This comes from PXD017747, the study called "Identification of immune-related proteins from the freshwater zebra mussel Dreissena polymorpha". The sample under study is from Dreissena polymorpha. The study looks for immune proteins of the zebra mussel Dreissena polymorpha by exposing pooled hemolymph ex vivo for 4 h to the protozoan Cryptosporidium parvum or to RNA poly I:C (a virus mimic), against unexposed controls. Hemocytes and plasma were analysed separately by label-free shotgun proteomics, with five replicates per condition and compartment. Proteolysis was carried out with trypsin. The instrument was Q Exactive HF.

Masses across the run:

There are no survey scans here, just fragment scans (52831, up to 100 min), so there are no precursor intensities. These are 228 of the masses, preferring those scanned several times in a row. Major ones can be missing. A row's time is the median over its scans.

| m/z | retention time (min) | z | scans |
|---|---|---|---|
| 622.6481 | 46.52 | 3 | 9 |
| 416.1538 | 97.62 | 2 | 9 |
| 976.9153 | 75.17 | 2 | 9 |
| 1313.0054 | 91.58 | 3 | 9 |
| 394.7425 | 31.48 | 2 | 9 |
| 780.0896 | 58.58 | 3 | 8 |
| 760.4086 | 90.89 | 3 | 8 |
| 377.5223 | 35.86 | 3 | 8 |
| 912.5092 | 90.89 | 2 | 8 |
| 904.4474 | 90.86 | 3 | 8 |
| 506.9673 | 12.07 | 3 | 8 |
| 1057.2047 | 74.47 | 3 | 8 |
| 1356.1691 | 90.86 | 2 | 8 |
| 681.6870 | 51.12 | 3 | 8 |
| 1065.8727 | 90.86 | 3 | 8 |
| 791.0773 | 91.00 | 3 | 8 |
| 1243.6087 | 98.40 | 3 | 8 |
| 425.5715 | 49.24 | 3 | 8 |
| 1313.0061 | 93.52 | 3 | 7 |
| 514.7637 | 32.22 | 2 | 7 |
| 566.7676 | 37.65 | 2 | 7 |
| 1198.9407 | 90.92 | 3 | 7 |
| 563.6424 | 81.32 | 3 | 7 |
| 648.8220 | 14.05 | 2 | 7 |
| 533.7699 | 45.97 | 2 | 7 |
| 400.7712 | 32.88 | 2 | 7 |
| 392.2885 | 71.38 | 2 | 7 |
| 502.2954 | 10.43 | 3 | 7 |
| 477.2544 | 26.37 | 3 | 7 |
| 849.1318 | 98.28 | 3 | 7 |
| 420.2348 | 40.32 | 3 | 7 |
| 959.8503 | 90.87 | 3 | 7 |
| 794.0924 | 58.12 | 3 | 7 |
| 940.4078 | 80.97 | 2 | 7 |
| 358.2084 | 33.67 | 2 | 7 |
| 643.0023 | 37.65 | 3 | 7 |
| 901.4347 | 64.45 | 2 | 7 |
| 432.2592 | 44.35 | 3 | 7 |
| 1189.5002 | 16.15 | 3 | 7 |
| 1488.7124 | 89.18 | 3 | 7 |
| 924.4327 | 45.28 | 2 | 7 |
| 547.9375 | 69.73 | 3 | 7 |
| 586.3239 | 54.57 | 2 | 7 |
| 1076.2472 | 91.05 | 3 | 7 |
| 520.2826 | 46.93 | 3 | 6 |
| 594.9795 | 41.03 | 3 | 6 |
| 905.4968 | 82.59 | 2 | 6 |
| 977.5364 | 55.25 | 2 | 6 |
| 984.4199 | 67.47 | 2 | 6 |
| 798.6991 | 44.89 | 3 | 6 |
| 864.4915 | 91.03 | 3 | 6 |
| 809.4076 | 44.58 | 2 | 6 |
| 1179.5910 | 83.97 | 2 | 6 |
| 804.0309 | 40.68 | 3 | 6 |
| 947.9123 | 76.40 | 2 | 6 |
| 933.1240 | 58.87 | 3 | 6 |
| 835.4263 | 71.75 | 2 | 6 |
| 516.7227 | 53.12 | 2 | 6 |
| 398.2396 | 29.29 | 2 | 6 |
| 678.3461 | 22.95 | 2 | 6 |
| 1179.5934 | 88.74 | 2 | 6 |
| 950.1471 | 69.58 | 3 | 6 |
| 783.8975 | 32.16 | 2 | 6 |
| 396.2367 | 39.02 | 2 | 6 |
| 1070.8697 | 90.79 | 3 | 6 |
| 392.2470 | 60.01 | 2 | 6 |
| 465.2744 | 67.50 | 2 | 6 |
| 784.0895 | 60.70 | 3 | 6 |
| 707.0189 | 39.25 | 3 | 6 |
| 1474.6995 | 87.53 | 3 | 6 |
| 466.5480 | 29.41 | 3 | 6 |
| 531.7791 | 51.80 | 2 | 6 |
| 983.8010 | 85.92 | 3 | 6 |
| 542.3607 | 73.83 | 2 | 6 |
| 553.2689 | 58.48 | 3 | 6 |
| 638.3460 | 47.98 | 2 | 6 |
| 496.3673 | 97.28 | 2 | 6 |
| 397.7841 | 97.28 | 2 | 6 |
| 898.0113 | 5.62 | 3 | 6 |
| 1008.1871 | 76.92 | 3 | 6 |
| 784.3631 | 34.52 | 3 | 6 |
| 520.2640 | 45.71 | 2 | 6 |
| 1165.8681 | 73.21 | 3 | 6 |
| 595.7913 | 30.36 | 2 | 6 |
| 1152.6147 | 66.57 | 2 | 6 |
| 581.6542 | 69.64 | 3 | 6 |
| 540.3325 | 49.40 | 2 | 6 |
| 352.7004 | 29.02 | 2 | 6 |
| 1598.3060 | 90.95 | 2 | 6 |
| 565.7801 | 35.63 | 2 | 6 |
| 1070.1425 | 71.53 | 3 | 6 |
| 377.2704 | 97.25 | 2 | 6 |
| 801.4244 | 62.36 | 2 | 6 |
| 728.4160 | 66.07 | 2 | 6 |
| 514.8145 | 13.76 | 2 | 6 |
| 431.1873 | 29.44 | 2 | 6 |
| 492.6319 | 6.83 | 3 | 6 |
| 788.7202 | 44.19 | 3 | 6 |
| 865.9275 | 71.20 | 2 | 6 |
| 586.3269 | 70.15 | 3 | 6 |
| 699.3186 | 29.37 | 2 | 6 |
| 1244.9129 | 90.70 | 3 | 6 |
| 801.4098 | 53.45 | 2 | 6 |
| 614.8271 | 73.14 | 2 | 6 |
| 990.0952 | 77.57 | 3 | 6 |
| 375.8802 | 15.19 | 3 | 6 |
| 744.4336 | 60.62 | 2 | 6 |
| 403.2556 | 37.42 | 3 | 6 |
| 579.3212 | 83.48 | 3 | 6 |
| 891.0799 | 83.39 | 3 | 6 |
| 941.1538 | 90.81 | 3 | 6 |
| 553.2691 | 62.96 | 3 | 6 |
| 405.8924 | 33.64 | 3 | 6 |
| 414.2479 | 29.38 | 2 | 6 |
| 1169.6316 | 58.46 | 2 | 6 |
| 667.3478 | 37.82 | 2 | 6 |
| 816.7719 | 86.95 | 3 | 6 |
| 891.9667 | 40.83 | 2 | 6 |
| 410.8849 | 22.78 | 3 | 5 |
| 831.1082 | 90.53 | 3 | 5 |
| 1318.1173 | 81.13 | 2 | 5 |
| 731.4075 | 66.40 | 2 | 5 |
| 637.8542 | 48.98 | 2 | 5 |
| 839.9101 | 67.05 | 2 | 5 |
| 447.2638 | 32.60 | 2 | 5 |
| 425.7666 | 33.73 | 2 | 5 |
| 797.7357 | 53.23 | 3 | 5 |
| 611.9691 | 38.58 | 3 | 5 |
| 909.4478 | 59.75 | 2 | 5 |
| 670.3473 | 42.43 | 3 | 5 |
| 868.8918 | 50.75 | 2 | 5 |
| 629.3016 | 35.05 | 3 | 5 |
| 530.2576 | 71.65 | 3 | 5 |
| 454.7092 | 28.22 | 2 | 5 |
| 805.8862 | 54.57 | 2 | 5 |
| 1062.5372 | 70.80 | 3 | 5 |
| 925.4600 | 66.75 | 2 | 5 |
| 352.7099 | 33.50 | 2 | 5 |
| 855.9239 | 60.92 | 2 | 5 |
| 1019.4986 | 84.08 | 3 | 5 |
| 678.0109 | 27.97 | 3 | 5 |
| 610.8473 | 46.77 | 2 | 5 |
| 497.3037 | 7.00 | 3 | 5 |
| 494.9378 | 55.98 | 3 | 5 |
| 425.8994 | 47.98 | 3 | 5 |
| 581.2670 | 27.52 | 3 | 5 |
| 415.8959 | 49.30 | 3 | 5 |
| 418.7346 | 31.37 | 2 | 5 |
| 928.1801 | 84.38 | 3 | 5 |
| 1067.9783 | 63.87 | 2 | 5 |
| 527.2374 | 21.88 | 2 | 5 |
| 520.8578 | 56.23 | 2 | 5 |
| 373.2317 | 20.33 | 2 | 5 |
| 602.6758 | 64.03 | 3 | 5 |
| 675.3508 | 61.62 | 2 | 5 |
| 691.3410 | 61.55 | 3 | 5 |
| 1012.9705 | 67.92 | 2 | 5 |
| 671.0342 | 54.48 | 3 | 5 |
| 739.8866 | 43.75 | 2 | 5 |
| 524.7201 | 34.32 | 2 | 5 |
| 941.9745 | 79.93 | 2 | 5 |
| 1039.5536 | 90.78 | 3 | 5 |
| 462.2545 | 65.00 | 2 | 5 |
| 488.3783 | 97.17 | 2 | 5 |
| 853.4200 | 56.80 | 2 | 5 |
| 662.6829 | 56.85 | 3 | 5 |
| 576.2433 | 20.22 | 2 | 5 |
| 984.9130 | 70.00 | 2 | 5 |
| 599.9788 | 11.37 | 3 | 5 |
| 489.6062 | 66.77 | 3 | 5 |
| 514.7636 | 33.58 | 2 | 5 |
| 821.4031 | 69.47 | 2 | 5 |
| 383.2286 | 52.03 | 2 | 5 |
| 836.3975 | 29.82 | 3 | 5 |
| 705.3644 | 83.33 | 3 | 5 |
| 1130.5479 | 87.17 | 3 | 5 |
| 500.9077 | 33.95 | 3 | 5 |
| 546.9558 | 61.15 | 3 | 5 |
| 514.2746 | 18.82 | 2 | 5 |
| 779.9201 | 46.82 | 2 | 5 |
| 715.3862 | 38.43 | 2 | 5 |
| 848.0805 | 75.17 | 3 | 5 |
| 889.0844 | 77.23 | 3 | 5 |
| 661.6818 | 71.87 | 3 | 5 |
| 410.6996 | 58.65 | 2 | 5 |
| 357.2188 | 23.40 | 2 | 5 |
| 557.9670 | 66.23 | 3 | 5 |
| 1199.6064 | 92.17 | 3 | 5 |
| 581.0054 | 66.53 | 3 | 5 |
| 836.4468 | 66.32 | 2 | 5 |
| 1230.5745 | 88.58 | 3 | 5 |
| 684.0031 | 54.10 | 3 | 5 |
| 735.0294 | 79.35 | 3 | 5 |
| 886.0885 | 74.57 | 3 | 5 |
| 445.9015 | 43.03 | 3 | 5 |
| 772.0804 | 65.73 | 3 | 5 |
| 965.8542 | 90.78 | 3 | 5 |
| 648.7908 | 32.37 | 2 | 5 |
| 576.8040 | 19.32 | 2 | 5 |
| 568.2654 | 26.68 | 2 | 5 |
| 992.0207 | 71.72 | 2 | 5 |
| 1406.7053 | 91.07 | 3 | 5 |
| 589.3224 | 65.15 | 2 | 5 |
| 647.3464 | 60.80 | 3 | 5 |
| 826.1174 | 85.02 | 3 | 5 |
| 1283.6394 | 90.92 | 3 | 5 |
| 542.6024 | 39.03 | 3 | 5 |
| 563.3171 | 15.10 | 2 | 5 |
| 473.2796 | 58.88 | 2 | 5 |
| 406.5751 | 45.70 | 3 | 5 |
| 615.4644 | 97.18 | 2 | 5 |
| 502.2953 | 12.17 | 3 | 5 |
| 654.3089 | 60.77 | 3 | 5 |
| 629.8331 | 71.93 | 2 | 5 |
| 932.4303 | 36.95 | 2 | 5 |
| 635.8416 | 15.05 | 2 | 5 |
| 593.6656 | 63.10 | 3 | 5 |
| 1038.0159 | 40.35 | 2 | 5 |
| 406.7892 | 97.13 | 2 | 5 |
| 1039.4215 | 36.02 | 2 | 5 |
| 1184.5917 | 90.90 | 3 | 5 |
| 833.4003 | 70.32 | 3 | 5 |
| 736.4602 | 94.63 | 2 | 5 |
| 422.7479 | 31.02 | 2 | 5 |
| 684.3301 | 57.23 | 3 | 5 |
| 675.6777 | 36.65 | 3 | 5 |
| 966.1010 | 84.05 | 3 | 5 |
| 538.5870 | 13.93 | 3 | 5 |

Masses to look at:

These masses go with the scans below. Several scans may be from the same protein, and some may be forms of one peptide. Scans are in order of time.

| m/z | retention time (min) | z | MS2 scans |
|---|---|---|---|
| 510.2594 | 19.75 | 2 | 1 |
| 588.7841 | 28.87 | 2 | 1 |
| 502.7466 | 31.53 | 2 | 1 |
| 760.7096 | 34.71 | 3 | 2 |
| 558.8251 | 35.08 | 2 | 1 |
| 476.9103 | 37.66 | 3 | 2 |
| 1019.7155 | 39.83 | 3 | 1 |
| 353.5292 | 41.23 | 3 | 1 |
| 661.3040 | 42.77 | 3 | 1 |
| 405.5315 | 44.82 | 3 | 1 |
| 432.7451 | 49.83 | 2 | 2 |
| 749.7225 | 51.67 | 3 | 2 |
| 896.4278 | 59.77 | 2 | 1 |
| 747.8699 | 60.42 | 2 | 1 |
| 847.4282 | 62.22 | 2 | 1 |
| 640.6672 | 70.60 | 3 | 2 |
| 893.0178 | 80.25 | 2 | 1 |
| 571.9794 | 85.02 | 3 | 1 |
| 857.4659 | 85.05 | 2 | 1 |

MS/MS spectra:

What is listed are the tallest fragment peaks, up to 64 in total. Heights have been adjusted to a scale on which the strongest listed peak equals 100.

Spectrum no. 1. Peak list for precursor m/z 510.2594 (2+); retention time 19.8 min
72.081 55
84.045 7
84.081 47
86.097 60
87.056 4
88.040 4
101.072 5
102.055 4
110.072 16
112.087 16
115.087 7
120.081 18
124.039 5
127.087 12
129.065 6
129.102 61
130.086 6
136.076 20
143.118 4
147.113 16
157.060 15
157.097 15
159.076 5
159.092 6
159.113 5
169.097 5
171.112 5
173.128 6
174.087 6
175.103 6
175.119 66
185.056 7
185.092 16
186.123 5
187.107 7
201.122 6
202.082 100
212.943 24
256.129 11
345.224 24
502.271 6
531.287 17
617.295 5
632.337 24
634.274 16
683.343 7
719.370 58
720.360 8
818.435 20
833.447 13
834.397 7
Interpretation: SNVSTADAVR
Reliability: very high
Interpreted peaks: V immonium at 72.081, N immonium at 87.056, D immonium at 88.040, R-NH3 immonium at 112.087, int(AV-CO) at 143.118, int(VS-CO) at 159.113, int(VS-H2O) at 169.097, int(AV) at 171.112, a_2 at 174.087, y_1 at 175.119, b_2-NH3 at 185.056, int(VS) at 187.107, b_2 at 202.082, y_3 at 345.224, y_5 at 531.287, y_6 at 632.337, y_7 at 719.370, y_8 at 818.435

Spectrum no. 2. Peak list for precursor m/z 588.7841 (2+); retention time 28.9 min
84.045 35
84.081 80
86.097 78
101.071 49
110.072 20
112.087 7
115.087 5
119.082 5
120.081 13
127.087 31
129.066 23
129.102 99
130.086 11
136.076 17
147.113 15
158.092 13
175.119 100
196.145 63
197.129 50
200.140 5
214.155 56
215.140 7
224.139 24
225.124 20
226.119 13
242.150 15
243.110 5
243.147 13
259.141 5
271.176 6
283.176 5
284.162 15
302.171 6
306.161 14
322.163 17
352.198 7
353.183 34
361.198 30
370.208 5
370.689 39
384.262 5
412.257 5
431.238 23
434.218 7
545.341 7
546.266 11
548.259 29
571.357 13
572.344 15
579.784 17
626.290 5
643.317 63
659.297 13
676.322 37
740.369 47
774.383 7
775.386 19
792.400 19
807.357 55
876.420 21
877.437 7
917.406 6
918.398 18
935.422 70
Interpretation: QIQMQNQMR
Reliability: very high
Interpreted peaks: Q-NH3 immonium at 84.045, L/I immonium at 86.097, a_1 at 101.071, R-NH3 immonium at 112.087, y_1-NH3 at 158.092, y_1 at 175.119, a_2 at 214.155, b_2-H2O at 224.139, b_2-NH3 at 225.124, b_2 at 242.150, int(QN) at 243.110, y_2 at 306.161, b_3-H2O at 352.198, b_3-NH3 at 353.183, b_3 at 370.208, y_3 at 434.218, y_4 at 548.259, precursor-H2O^2 at 579.784, y_5-NH3 at 659.297, y_5 at 676.322, y_6 at 807.357, y_7-NH3 at 918.398, y_7 at 935.422

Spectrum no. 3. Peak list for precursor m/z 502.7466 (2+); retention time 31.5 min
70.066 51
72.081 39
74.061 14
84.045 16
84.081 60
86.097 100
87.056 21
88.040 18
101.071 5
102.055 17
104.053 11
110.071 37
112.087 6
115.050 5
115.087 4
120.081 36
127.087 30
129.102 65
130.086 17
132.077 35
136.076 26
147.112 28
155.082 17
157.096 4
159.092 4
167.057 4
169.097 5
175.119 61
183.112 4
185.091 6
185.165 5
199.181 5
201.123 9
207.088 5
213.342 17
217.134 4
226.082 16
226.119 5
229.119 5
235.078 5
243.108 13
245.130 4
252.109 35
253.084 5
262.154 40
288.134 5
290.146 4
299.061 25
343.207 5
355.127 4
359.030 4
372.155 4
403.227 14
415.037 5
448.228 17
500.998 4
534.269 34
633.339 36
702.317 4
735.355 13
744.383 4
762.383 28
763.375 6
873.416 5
Interpretation: NQEVMLDR
Reliability: very high
Interpreted peaks: V immonium at 72.081, E-H2O immonium at 84.045, L/I immonium at 86.097, a_1 at 87.056, D immonium at 88.040, Q immonium at 101.071, E immonium at 102.055, M immonium at 104.053, R-NH3 immonium at 112.087, y_1 at 175.119, b_2-NH3 at 226.082, b_2 at 243.108, y_2 at 290.146, b_3-NH3 at 355.127, b_3 at 372.155, y_3 at 403.227, y_4 at 534.269, y_5 at 633.339, y_6 at 762.383, y_7-NH3 at 873.416

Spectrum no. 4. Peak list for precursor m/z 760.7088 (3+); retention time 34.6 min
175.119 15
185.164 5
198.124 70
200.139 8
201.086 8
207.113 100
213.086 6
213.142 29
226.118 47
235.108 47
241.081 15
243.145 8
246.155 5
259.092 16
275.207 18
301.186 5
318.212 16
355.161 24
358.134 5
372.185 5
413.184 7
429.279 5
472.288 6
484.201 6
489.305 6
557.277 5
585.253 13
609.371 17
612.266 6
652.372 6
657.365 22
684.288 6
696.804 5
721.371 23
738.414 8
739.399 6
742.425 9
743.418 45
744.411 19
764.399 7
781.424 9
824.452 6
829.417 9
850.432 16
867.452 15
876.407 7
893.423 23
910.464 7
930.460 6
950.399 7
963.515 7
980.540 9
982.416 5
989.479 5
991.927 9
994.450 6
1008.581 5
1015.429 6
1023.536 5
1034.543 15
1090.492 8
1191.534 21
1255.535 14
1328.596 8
Interpretation: no reliable match

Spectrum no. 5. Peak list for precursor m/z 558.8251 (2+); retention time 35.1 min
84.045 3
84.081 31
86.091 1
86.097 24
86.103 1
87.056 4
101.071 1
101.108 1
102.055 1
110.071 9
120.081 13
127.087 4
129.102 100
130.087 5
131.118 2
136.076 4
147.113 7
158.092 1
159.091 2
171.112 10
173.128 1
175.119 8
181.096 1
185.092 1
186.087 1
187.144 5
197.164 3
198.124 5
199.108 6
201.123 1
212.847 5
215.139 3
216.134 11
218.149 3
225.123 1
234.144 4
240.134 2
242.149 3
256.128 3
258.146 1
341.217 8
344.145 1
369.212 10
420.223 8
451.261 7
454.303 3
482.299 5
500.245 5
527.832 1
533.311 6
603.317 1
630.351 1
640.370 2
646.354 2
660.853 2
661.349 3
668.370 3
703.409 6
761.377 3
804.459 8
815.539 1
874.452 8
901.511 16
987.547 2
Interpretation: SKPTGIIWSK
Reliability: very high
Interpreted peaks: K-NH3 immonium at 84.081, L/I immonium at 86.097, K immonium at 101.108, y_1-H2O at 129.102, y_1-NH3 at 130.087, y_1 at 147.113, W immonium at 159.091, b_2-H2O at 198.124, b_2-NH3 at 199.108, b_2 at 216.134, y_2 at 234.144, int(PTG) at 256.128, int(PTGI) at 369.212, y_3 at 420.223, y_8^2 at 451.261, int(PTGII) at 482.299, y_4 at 533.311, int(PTGIIW) at 668.370, y_6 at 703.409, y_7 at 804.459, y_8 at 901.511

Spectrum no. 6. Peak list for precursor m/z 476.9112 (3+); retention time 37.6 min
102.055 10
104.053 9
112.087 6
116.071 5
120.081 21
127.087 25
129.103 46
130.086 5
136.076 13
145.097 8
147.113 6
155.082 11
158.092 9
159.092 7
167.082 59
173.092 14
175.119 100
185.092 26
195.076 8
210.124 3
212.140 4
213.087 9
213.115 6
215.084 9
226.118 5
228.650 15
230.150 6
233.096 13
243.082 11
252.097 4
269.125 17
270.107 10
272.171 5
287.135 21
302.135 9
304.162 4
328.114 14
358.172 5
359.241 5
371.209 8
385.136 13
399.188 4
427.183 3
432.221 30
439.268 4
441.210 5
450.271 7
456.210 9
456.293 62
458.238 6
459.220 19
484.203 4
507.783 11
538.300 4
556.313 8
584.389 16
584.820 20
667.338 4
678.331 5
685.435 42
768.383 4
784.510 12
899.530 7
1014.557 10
Interpretation: EMGPDDVTKPAIR
Reliability: very high
Interpreted peaks: a_1 at 102.055, M immonium at 104.053, R-NH3 immonium at 112.087, int(GP-CO) at 127.087, int(GP) at 155.082, y_1-NH3 at 158.092, y_1 at 175.119, int(PD-CO) at 185.092, int(TK-H2O) at 212.140, int(PD) at 213.087, y_4^2 at 228.650, int(TK) at 230.150, a_2 at 233.096, b_2-H2O at 243.082, int(GPD) at 270.107, int(PDD) at 328.114, y_3 at 359.241, y_10^3 at 371.209, int(GPDD) at 385.136, int(PDDV) at 427.183, y_4-NH3 at 439.268, y_8^2 at 450.271, y_4 at 456.293, y_9^2 at 507.783, y_10^2 at 556.313, y_5 at 584.389, y_11^2 at 584.820, y_6 at 685.435, y_7 at 784.510, y_8 at 899.530, y_9 at 1014.557

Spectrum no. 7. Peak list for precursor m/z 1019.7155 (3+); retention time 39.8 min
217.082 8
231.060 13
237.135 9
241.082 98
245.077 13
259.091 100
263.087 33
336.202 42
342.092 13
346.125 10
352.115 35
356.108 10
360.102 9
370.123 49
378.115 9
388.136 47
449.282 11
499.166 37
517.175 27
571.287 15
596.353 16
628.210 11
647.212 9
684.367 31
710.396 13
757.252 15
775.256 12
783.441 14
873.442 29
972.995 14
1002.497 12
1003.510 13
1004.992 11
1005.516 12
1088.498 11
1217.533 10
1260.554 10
Interpretation: no confident match

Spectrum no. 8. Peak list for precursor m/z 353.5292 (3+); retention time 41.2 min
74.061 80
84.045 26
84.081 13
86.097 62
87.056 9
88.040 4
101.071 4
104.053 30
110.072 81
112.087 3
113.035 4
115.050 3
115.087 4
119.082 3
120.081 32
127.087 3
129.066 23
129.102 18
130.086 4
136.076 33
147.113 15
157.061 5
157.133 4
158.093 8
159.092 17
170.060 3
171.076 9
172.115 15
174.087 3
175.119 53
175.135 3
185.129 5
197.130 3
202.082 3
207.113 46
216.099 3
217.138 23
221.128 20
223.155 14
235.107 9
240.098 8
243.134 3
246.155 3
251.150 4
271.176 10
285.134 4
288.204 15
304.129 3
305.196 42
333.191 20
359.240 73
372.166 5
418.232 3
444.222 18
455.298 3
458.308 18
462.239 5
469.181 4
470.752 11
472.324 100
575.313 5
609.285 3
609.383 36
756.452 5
Interpretation: TNSFHIALR
Reliability: very high
Interpreted peaks: a_1 at 74.061, L/I immonium at 86.097, N immonium at 87.056, H immonium at 110.072, R-NH3 immonium at 112.087, F immonium at 120.081, int(IA-CO) at 157.133, y_1-NH3 at 158.093, int(NS-CO) at 174.087, y_1 at 175.119, int(IA) at 185.129, int(NS) at 202.082, int(SF-CO) at 207.113, b_2 at 216.099, int(HI-CO) at 223.155, int(SF) at 235.107, int(HI) at 251.150, y_2-NH3 at 271.176, int(FH) at 285.134, y_2 at 288.204, y_5^2 at 305.196, y_3 at 359.240, int(SFH) at 372.166, y_4-NH3 at 455.298, y_8-NH3^2 at 470.752, y_4 at 472.324, y_5 at 609.383, y_6 at 756.452

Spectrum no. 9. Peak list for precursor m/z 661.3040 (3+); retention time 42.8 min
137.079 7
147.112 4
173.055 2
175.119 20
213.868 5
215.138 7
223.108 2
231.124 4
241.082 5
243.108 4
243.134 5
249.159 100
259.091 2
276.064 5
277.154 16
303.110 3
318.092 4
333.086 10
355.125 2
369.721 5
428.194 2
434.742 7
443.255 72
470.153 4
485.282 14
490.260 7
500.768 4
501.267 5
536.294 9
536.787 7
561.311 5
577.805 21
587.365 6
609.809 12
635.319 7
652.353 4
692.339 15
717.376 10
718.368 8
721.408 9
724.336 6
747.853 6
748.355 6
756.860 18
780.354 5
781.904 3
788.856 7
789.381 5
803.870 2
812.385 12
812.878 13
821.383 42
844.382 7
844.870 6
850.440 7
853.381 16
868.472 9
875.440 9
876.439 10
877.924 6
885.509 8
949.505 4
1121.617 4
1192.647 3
Interpretation: YIEENDM(+15.99)ADFPRPVNR
Reliability: high
Interpreted peaks: y_1 at 175.119, int(IE-CO) at 215.138, int(EE-H2O) at 241.082, int(IE) at 243.134, a_2 at 249.159, int(EE) at 259.091, b_2 at 277.154, y_6^2 at 369.721, y_7-NH3^2 at 434.742, y_7^2 at 443.255, y_4 at 485.282, y_8^2 at 500.768, y_8^2+i at 501.267, y_10-CH4SO^2 at 577.805, y_10^2 at 609.809, y_12-CH4SO^2 at 692.339, y_6-NH3 at 721.408, y_12^2 at 724.336, y_13-CH4SO^2 at 756.860, y_13-NH3^2 at 780.354, y_13^2 at 788.856, y_14-CH4SO^2 at 821.383, y_14-H2O^2 at 844.382, y_14-NH3^2 at 844.870, y_14^2 at 853.381, y_7-NH3 at 868.472, y_7 at 885.509

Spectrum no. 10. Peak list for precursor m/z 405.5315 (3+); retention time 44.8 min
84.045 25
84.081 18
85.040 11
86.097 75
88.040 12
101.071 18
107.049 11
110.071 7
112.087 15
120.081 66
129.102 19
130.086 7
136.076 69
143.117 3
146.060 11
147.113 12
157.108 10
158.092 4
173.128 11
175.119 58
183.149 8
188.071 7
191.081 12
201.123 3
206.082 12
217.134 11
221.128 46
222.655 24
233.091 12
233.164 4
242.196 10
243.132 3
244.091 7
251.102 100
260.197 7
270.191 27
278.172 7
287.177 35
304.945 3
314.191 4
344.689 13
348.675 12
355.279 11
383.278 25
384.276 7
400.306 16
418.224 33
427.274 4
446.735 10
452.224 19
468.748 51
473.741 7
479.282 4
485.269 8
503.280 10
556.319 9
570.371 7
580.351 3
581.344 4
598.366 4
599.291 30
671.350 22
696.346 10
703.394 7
Interpretation: DYTFDEIRR
Reliability: very high
Interpreted peaks: E-H2O immonium at 84.045, L/I immonium at 86.097, a_1 at 88.040, R-NH3 immonium at 112.087, F immonium at 120.081, Y immonium at 136.076, y_1-H2O at 157.108, y_1-NH3 at 158.092, y_1 at 175.119, y_3^2 at 222.655, int(IR-CO) at 242.196, int(EI) at 243.132, a_2 at 251.102, int(IR) at 270.191, y_4-H2O^2 at 278.172, y_4^2 at 287.177, y_2-NH3 at 314.191, y_5^2 at 344.689, y_6^2 at 418.224, y_3-NH3 at 427.274, y_7^2 at 468.748, y_4-NH3 at 556.319, y_5-NH3 at 671.350

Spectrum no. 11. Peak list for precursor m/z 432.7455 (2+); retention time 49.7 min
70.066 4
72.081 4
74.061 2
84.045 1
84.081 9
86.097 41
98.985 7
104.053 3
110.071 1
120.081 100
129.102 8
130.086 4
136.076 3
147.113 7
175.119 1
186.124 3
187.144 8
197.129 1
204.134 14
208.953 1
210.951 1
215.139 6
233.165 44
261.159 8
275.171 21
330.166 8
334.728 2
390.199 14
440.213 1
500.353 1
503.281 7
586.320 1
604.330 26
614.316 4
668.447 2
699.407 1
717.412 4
Interpretation: FLTLDAGK
Reliability: very high
Interpreted peaks: T immonium at 74.061, K-NH3 immonium at 84.081, L/I immonium at 86.097, F immonium at 120.081, y_1-H2O at 129.102, y_1-NH3 at 130.086, y_1 at 147.113, y_2-H2O at 186.124, int(LT-CO) at 187.144, int(LT-H2O) at 197.129, y_2 at 204.134, int(LT) at 215.139, a_2 at 233.165, b_2 at 261.159, y_3 at 275.171, int(TLD) at 330.166, y_4 at 390.199, y_5 at 503.281, y_6-H2O at 586.320, y_6 at 604.330, y_7-H2O at 699.407, y_7 at 717.412

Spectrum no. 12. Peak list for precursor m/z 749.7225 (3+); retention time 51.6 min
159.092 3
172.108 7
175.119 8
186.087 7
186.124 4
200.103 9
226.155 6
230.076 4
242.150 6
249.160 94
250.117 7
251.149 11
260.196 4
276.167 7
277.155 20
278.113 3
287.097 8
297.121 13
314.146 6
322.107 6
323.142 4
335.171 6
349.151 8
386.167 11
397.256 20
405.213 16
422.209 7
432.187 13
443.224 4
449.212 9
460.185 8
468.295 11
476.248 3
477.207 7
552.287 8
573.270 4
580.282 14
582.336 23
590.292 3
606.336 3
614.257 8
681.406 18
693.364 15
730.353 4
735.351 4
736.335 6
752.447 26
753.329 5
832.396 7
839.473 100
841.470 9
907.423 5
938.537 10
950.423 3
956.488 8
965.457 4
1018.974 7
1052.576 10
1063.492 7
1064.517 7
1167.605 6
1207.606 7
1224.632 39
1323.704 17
Interpretation: unidentified

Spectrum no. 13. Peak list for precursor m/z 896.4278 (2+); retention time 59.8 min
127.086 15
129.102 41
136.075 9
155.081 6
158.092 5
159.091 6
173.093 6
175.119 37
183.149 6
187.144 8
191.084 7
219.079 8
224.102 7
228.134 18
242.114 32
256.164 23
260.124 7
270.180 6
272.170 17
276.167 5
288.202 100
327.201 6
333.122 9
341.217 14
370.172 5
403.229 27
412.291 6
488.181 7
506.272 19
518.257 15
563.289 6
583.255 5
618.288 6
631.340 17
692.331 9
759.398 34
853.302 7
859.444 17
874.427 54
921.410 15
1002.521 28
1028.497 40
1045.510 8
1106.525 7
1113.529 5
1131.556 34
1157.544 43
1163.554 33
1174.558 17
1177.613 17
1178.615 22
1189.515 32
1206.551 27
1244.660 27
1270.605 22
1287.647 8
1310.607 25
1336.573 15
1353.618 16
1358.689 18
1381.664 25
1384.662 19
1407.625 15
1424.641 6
Interpretation: none found

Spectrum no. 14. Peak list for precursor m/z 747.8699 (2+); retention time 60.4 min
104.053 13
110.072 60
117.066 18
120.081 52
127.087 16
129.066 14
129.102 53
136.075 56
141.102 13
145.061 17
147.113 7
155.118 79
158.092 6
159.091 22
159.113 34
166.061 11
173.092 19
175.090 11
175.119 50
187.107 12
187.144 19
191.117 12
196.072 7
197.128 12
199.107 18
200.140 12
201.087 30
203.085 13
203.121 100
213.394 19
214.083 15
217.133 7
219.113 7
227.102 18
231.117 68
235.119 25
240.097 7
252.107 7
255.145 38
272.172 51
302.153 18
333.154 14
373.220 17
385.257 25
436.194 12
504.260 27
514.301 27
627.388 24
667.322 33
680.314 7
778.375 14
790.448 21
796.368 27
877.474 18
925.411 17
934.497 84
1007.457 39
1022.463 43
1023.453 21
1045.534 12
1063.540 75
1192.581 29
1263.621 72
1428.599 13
Interpretation: VMAEEGSYIELPR as its M+1 isotope
Reliability: very high
Interpreted peaks: M immonium at 104.053, int(GS-CO) at 117.066, Y immonium at 136.075, int(GS) at 145.061, y_1-NH3 at 158.092, int(AE-CO) at 173.092, int(MA-CO) at 175.090, y_1 at 175.119, int(AE) at 201.087, int(MA) at 203.085, a_2 at 203.121, b_2 at 231.117, y_2-NH3 at 255.145, y_2 at 272.172, b_3 at 302.153, y_3 at 385.257, y_4 at 514.301, y_5 at 627.388, y_6 at 790.448, y_7 at 877.474, y_8 at 934.497, y_9-H2O at 1045.534, y_9 at 1063.540, y_10 at 1192.581, y_11 at 1263.621

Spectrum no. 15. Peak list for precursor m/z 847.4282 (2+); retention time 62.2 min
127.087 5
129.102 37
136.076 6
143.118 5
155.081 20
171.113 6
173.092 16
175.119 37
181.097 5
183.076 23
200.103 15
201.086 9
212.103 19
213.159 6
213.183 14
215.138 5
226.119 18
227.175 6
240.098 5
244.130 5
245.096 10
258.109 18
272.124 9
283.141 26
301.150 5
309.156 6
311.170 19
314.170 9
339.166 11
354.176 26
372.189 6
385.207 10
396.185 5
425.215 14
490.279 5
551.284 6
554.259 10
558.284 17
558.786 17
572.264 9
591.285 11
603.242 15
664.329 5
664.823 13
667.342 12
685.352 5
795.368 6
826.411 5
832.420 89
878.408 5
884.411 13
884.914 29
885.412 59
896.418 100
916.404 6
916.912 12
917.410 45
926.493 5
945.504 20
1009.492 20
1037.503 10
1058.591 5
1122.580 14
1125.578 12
Interpretation: GAATAAELIPTM(+15.99)QEFK
Reliability: high
Interpreted peaks: y_1-H2O at 129.102, b_3 at 200.103, int(AAT-H2O) at 226.119, int(AAT) at 244.130, int(AAE) at 272.124, b_4-H2O at 283.141, b_4 at 301.150, int(AEL) at 314.170, b_5-H2O at 354.176, b_5 at 372.189, int(AAEL) at 385.207, b_6-H2O at 425.215, y_4 at 551.284, b_7-H2O at 554.259, b_7 at 572.264, int(PTM(+15.99)QE) at 603.242, b_8-H2O at 667.342, b_8 at 685.352, y_7-CH4SO at 832.420, y_7-H2O at 878.408, y_7 at 896.418, y_8-CH4SO at 945.504, y_8 at 1009.492, y_9-CH4SO at 1058.591, y_9 at 1122.580, b_12-H2O at 1125.578

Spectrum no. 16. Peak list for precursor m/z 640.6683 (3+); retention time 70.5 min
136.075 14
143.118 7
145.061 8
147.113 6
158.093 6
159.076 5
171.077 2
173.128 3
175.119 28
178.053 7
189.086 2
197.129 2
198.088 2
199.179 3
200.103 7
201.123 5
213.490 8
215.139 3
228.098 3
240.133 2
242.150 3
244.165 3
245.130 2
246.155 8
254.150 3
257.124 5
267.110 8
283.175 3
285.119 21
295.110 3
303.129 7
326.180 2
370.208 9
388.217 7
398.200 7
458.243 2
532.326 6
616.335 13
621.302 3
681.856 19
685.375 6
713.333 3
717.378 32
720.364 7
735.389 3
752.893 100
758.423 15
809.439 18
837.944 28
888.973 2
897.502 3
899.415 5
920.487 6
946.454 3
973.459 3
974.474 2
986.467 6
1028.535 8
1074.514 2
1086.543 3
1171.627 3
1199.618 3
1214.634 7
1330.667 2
Interpretation: SGTGIAAMSVMRPELIMR
Reliability: very high
Interpreted peaks: b_2 at 145.061, y_1-NH3 at 158.093, int(GT) at 159.076, y_1 at 175.119, b_3-H2O at 228.098, int(GIA) at 242.150, int(IM) at 245.130, b_4-H2O at 285.119, b_4 at 303.129, b_5-H2O at 398.200, y_4 at 532.326, y_10^2 at 616.335, b_13-H2O^2 at 621.302, y_11^2 at 681.856, y_12^2 at 717.378, y_13^2 at 752.893, y_6 at 758.423, y_14^2 at 809.439, y_15^2 at 837.944, y_7-NH3 at 897.502, y_8-NH3 at 1028.535, y_10-NH3 at 1214.634

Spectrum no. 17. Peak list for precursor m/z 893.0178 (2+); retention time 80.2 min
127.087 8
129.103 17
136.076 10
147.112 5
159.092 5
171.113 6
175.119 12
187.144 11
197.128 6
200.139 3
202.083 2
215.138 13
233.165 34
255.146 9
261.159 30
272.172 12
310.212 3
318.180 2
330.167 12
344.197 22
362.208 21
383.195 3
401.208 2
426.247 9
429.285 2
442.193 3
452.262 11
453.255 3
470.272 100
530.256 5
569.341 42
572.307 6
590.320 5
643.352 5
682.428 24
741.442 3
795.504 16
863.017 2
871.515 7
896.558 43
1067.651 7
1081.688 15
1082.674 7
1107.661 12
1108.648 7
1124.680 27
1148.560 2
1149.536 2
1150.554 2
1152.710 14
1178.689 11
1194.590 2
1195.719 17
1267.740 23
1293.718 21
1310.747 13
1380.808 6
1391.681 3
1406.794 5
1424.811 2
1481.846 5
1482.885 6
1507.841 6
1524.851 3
Relative to scan 11, this peptide measures about 920.54 Da heavier. The peaks in common include scan 11's b_2. Shifted by that mass: scan 11's y_1 to 1067.651 (y_9 here), y_2 to 1124.680 (y_10 here), y_3 to 1195.719 (y_11 here), y_4 to 1310.747 (y_12 here).
Interpretation: FLTLDAGK(+43.01)TLLVPTPR
Reliability: high
Interpreted peaks: y_1 at 175.119, int(LT-CO) at 187.144, int(VP) at 197.128, int(LT) at 215.138, a_2 at 233.165, y_2-NH3 at 255.146, b_2 at 261.159, y_2 at 272.172, int(LVP) at 310.212, int(TLD) at 330.167, b_3-H2O at 344.197, b_3 at 362.208, y_4-H2O at 452.262, y_4 at 470.272, y_5 at 569.341, b_5-H2O at 572.307, b_5 at 590.320, b_6-H2O at 643.352, y_6 at 682.428, y_7 at 795.504, y_8 at 896.558, y_9 at 1067.651, y_10-NH3 at 1107.661, y_10 at 1124.680, y_11-NH3 at 1178.689, y_11 at 1195.719, y_12-NH3 at 1293.718, y_12 at 1310.747, y_13-NH3 at 1406.794, y_14-NH3 at 1507.841

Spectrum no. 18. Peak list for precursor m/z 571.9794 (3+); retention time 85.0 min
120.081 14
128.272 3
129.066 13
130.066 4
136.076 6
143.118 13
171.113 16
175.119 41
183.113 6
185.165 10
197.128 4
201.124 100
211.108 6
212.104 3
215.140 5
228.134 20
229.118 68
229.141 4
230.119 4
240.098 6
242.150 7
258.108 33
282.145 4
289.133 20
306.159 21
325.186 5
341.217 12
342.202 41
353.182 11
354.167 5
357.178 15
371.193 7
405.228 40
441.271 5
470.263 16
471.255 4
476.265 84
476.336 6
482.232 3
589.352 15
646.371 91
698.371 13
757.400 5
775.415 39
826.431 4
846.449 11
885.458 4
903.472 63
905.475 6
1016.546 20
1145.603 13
Interpretation: DLLVQEIGAEGLAVMR
Reliability: very high
Interpreted peaks: int(GA) at 129.066, int(IG-CO) at 143.118, int(IG) at 171.113, y_1 at 175.119, a_2 at 201.124, b_2-H2O at 211.108, int(VQ) at 228.134, b_2 at 229.118, int(QE-H2O) at 240.098, int(IGA) at 242.150, int(QE) at 258.108, y_2-NH3 at 289.133, y_2 at 306.159, int(LVQ) at 341.217, b_3 at 342.202, int(QEI-H2O) at 353.182, int(VQE) at 357.178, int(QEI) at 371.193, y_3 at 405.228, b_4 at 441.271, int(LVQE) at 470.263, y_4 at 476.265, y_5 at 589.352, y_6 at 646.371, b_6 at 698.371, y_7-H2O at 757.400, y_7 at 775.415, y_8 at 846.449, y_9-H2O at 885.458, y_9 at 903.472, y_11 at 1145.603

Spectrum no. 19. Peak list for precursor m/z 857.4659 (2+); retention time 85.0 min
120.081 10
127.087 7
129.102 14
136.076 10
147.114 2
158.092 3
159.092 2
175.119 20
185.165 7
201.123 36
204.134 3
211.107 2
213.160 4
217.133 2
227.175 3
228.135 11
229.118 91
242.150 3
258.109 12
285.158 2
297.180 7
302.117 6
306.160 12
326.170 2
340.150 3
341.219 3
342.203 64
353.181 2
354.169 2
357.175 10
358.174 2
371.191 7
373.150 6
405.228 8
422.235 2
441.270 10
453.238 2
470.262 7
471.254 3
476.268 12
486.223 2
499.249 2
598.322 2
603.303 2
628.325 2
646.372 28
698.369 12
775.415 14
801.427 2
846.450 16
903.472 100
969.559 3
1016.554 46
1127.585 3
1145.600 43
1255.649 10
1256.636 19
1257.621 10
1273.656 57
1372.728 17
The same neutral mass as scan 18, in a different charge state and at about the same time. Recurring here: that scan's y_2, y_3, y_4, y_6, y_7, y_8, y_9 and y_11.
Interpretation: DLLVQEIGAEGLAVMR
Reliability: very high
Interpreted peaks: y_1-NH3 at 158.092, y_1 at 175.119, int(LV-CO) at 185.165, a_2 at 201.123, b_2-H2O at 211.107, int(LV) at 213.160, int(LL) at 227.175, int(VQ) at 228.135, b_2 at 229.118, int(IGA) at 242.150, int(QE) at 258.109, y_2 at 306.160, int(LVQ) at 341.219, b_3 at 342.203, int(QEI-H2O) at 353.181, int(VQE) at 357.175, int(QEI) at 371.191, y_3 at 405.228, b_4 at 441.270, int(LVQE) at 470.262, y_4 at 476.268, y_12-H2O^2 at 628.325, y_6 at 646.372, b_6 at 698.369, y_7 at 775.415, y_8 at 846.450, y_9 at 903.472, y_10 at 1016.554, y_11-H2O at 1127.585, y_11 at 1145.600, y_12-H2O at 1255.649, y_12-NH3 at 1256.636, y_12 at 1273.656, y_13 at 1372.728

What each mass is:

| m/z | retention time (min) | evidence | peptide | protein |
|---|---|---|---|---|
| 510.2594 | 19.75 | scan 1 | SNVSTADAVR | Probable D-lactate dehydrogenase, mitochondrial (A0A9D4IDV7) |
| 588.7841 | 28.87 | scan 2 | QIQMQNQMR | Plasminogen receptor (KT) (A0A9D4BJN7) |
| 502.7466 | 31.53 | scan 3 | NQEVMLDR | Plasminogen receptor (KT) (A0A9D4BJN7) |
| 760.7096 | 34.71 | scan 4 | unlabelled | - |
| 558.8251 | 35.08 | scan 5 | SKPTGIIWSK | Methenyltetrahydrofolate synthase domain-containing protein (A0A9D3Z3N2) |
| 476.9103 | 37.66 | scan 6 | EMGPDDVTKPAIR | Methenyltetrahydrofolate synthase domain-containing protein (A0A9D3Z3N2) |
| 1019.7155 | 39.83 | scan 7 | unlabelled | - |
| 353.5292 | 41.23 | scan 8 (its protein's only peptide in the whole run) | TNSFHIALR | Uncharacterized protein (A0A9D4R4B0) (rests on one peptide) |
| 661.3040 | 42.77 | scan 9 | YIEENDM(+15.99)ADFPRPVNR | Methenyltetrahydrofolate synthase domain-containing protein (A0A9D3Z3N2) |
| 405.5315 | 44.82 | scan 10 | DYTFDEIRR | Nicotinamide phosphoribosyltransferase (A0A9D4H6T9) |
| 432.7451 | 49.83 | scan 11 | FLTLDAGK | Methenyltetrahydrofolate synthase domain-containing protein (A0A9D3Z3N2) |
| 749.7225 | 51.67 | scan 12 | unlabelled | - |
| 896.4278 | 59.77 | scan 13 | unlabelled | - |
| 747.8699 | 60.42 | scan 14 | VMAEEGSYIELPR as its M+1 isotope | Plasminogen receptor (KT) (A0A9D4BJN7) |
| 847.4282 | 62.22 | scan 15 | GAATAAELIPTM(+15.99)QEFK | Methenyltetrahydrofolate synthase domain-containing protein (A0A9D3Z3N2) |
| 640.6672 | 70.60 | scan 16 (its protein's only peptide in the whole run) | SGTGIAAMSVMRPELIMR | V-type proton ATPase proteolipid subunit (A0A9D4BG02) (rests on one peptide) |
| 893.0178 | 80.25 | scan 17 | FLTLDAGK(+43.01)TLLVPTPR | Methenyltetrahydrofolate synthase domain-containing protein (A0A9D3Z3N2) |
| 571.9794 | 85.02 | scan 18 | DLLVQEIGAEGLAVMR | Probable D-lactate dehydrogenase, mitochondrial (A0A9D4IDV7) |
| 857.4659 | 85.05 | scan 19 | DLLVQEIGAEGLAVMR | Probable D-lactate dehydrogenase, mitochondrial (A0A9D4IDV7) |

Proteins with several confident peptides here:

- Scans 1, 18 and 19: 2 peptides of Probable D-lactate dehydrogenase, mitochondrial (DPMN_171111, A0A9D4IDV7). These scans cover residues 28-37 and 437-452 of its 471 residues.
- Scans 2, 3 and 14: 3 peptides of Plasminogen receptor (KT) (DPMN_084731, A0A9D4BJN7). These scans cover residues 67-83 and 157-169 of its 183 residues.
- Scans 5, 6, 9, 11, 15 and 17: 6 peptides of Methenyltetrahydrofolate synthase domain-containing protein (DPMN_070751, A0A9D3Z3N2). These scans cover residues 39-51, 57-72, 79-94, 112-127 and 255-264 of its 326 residues.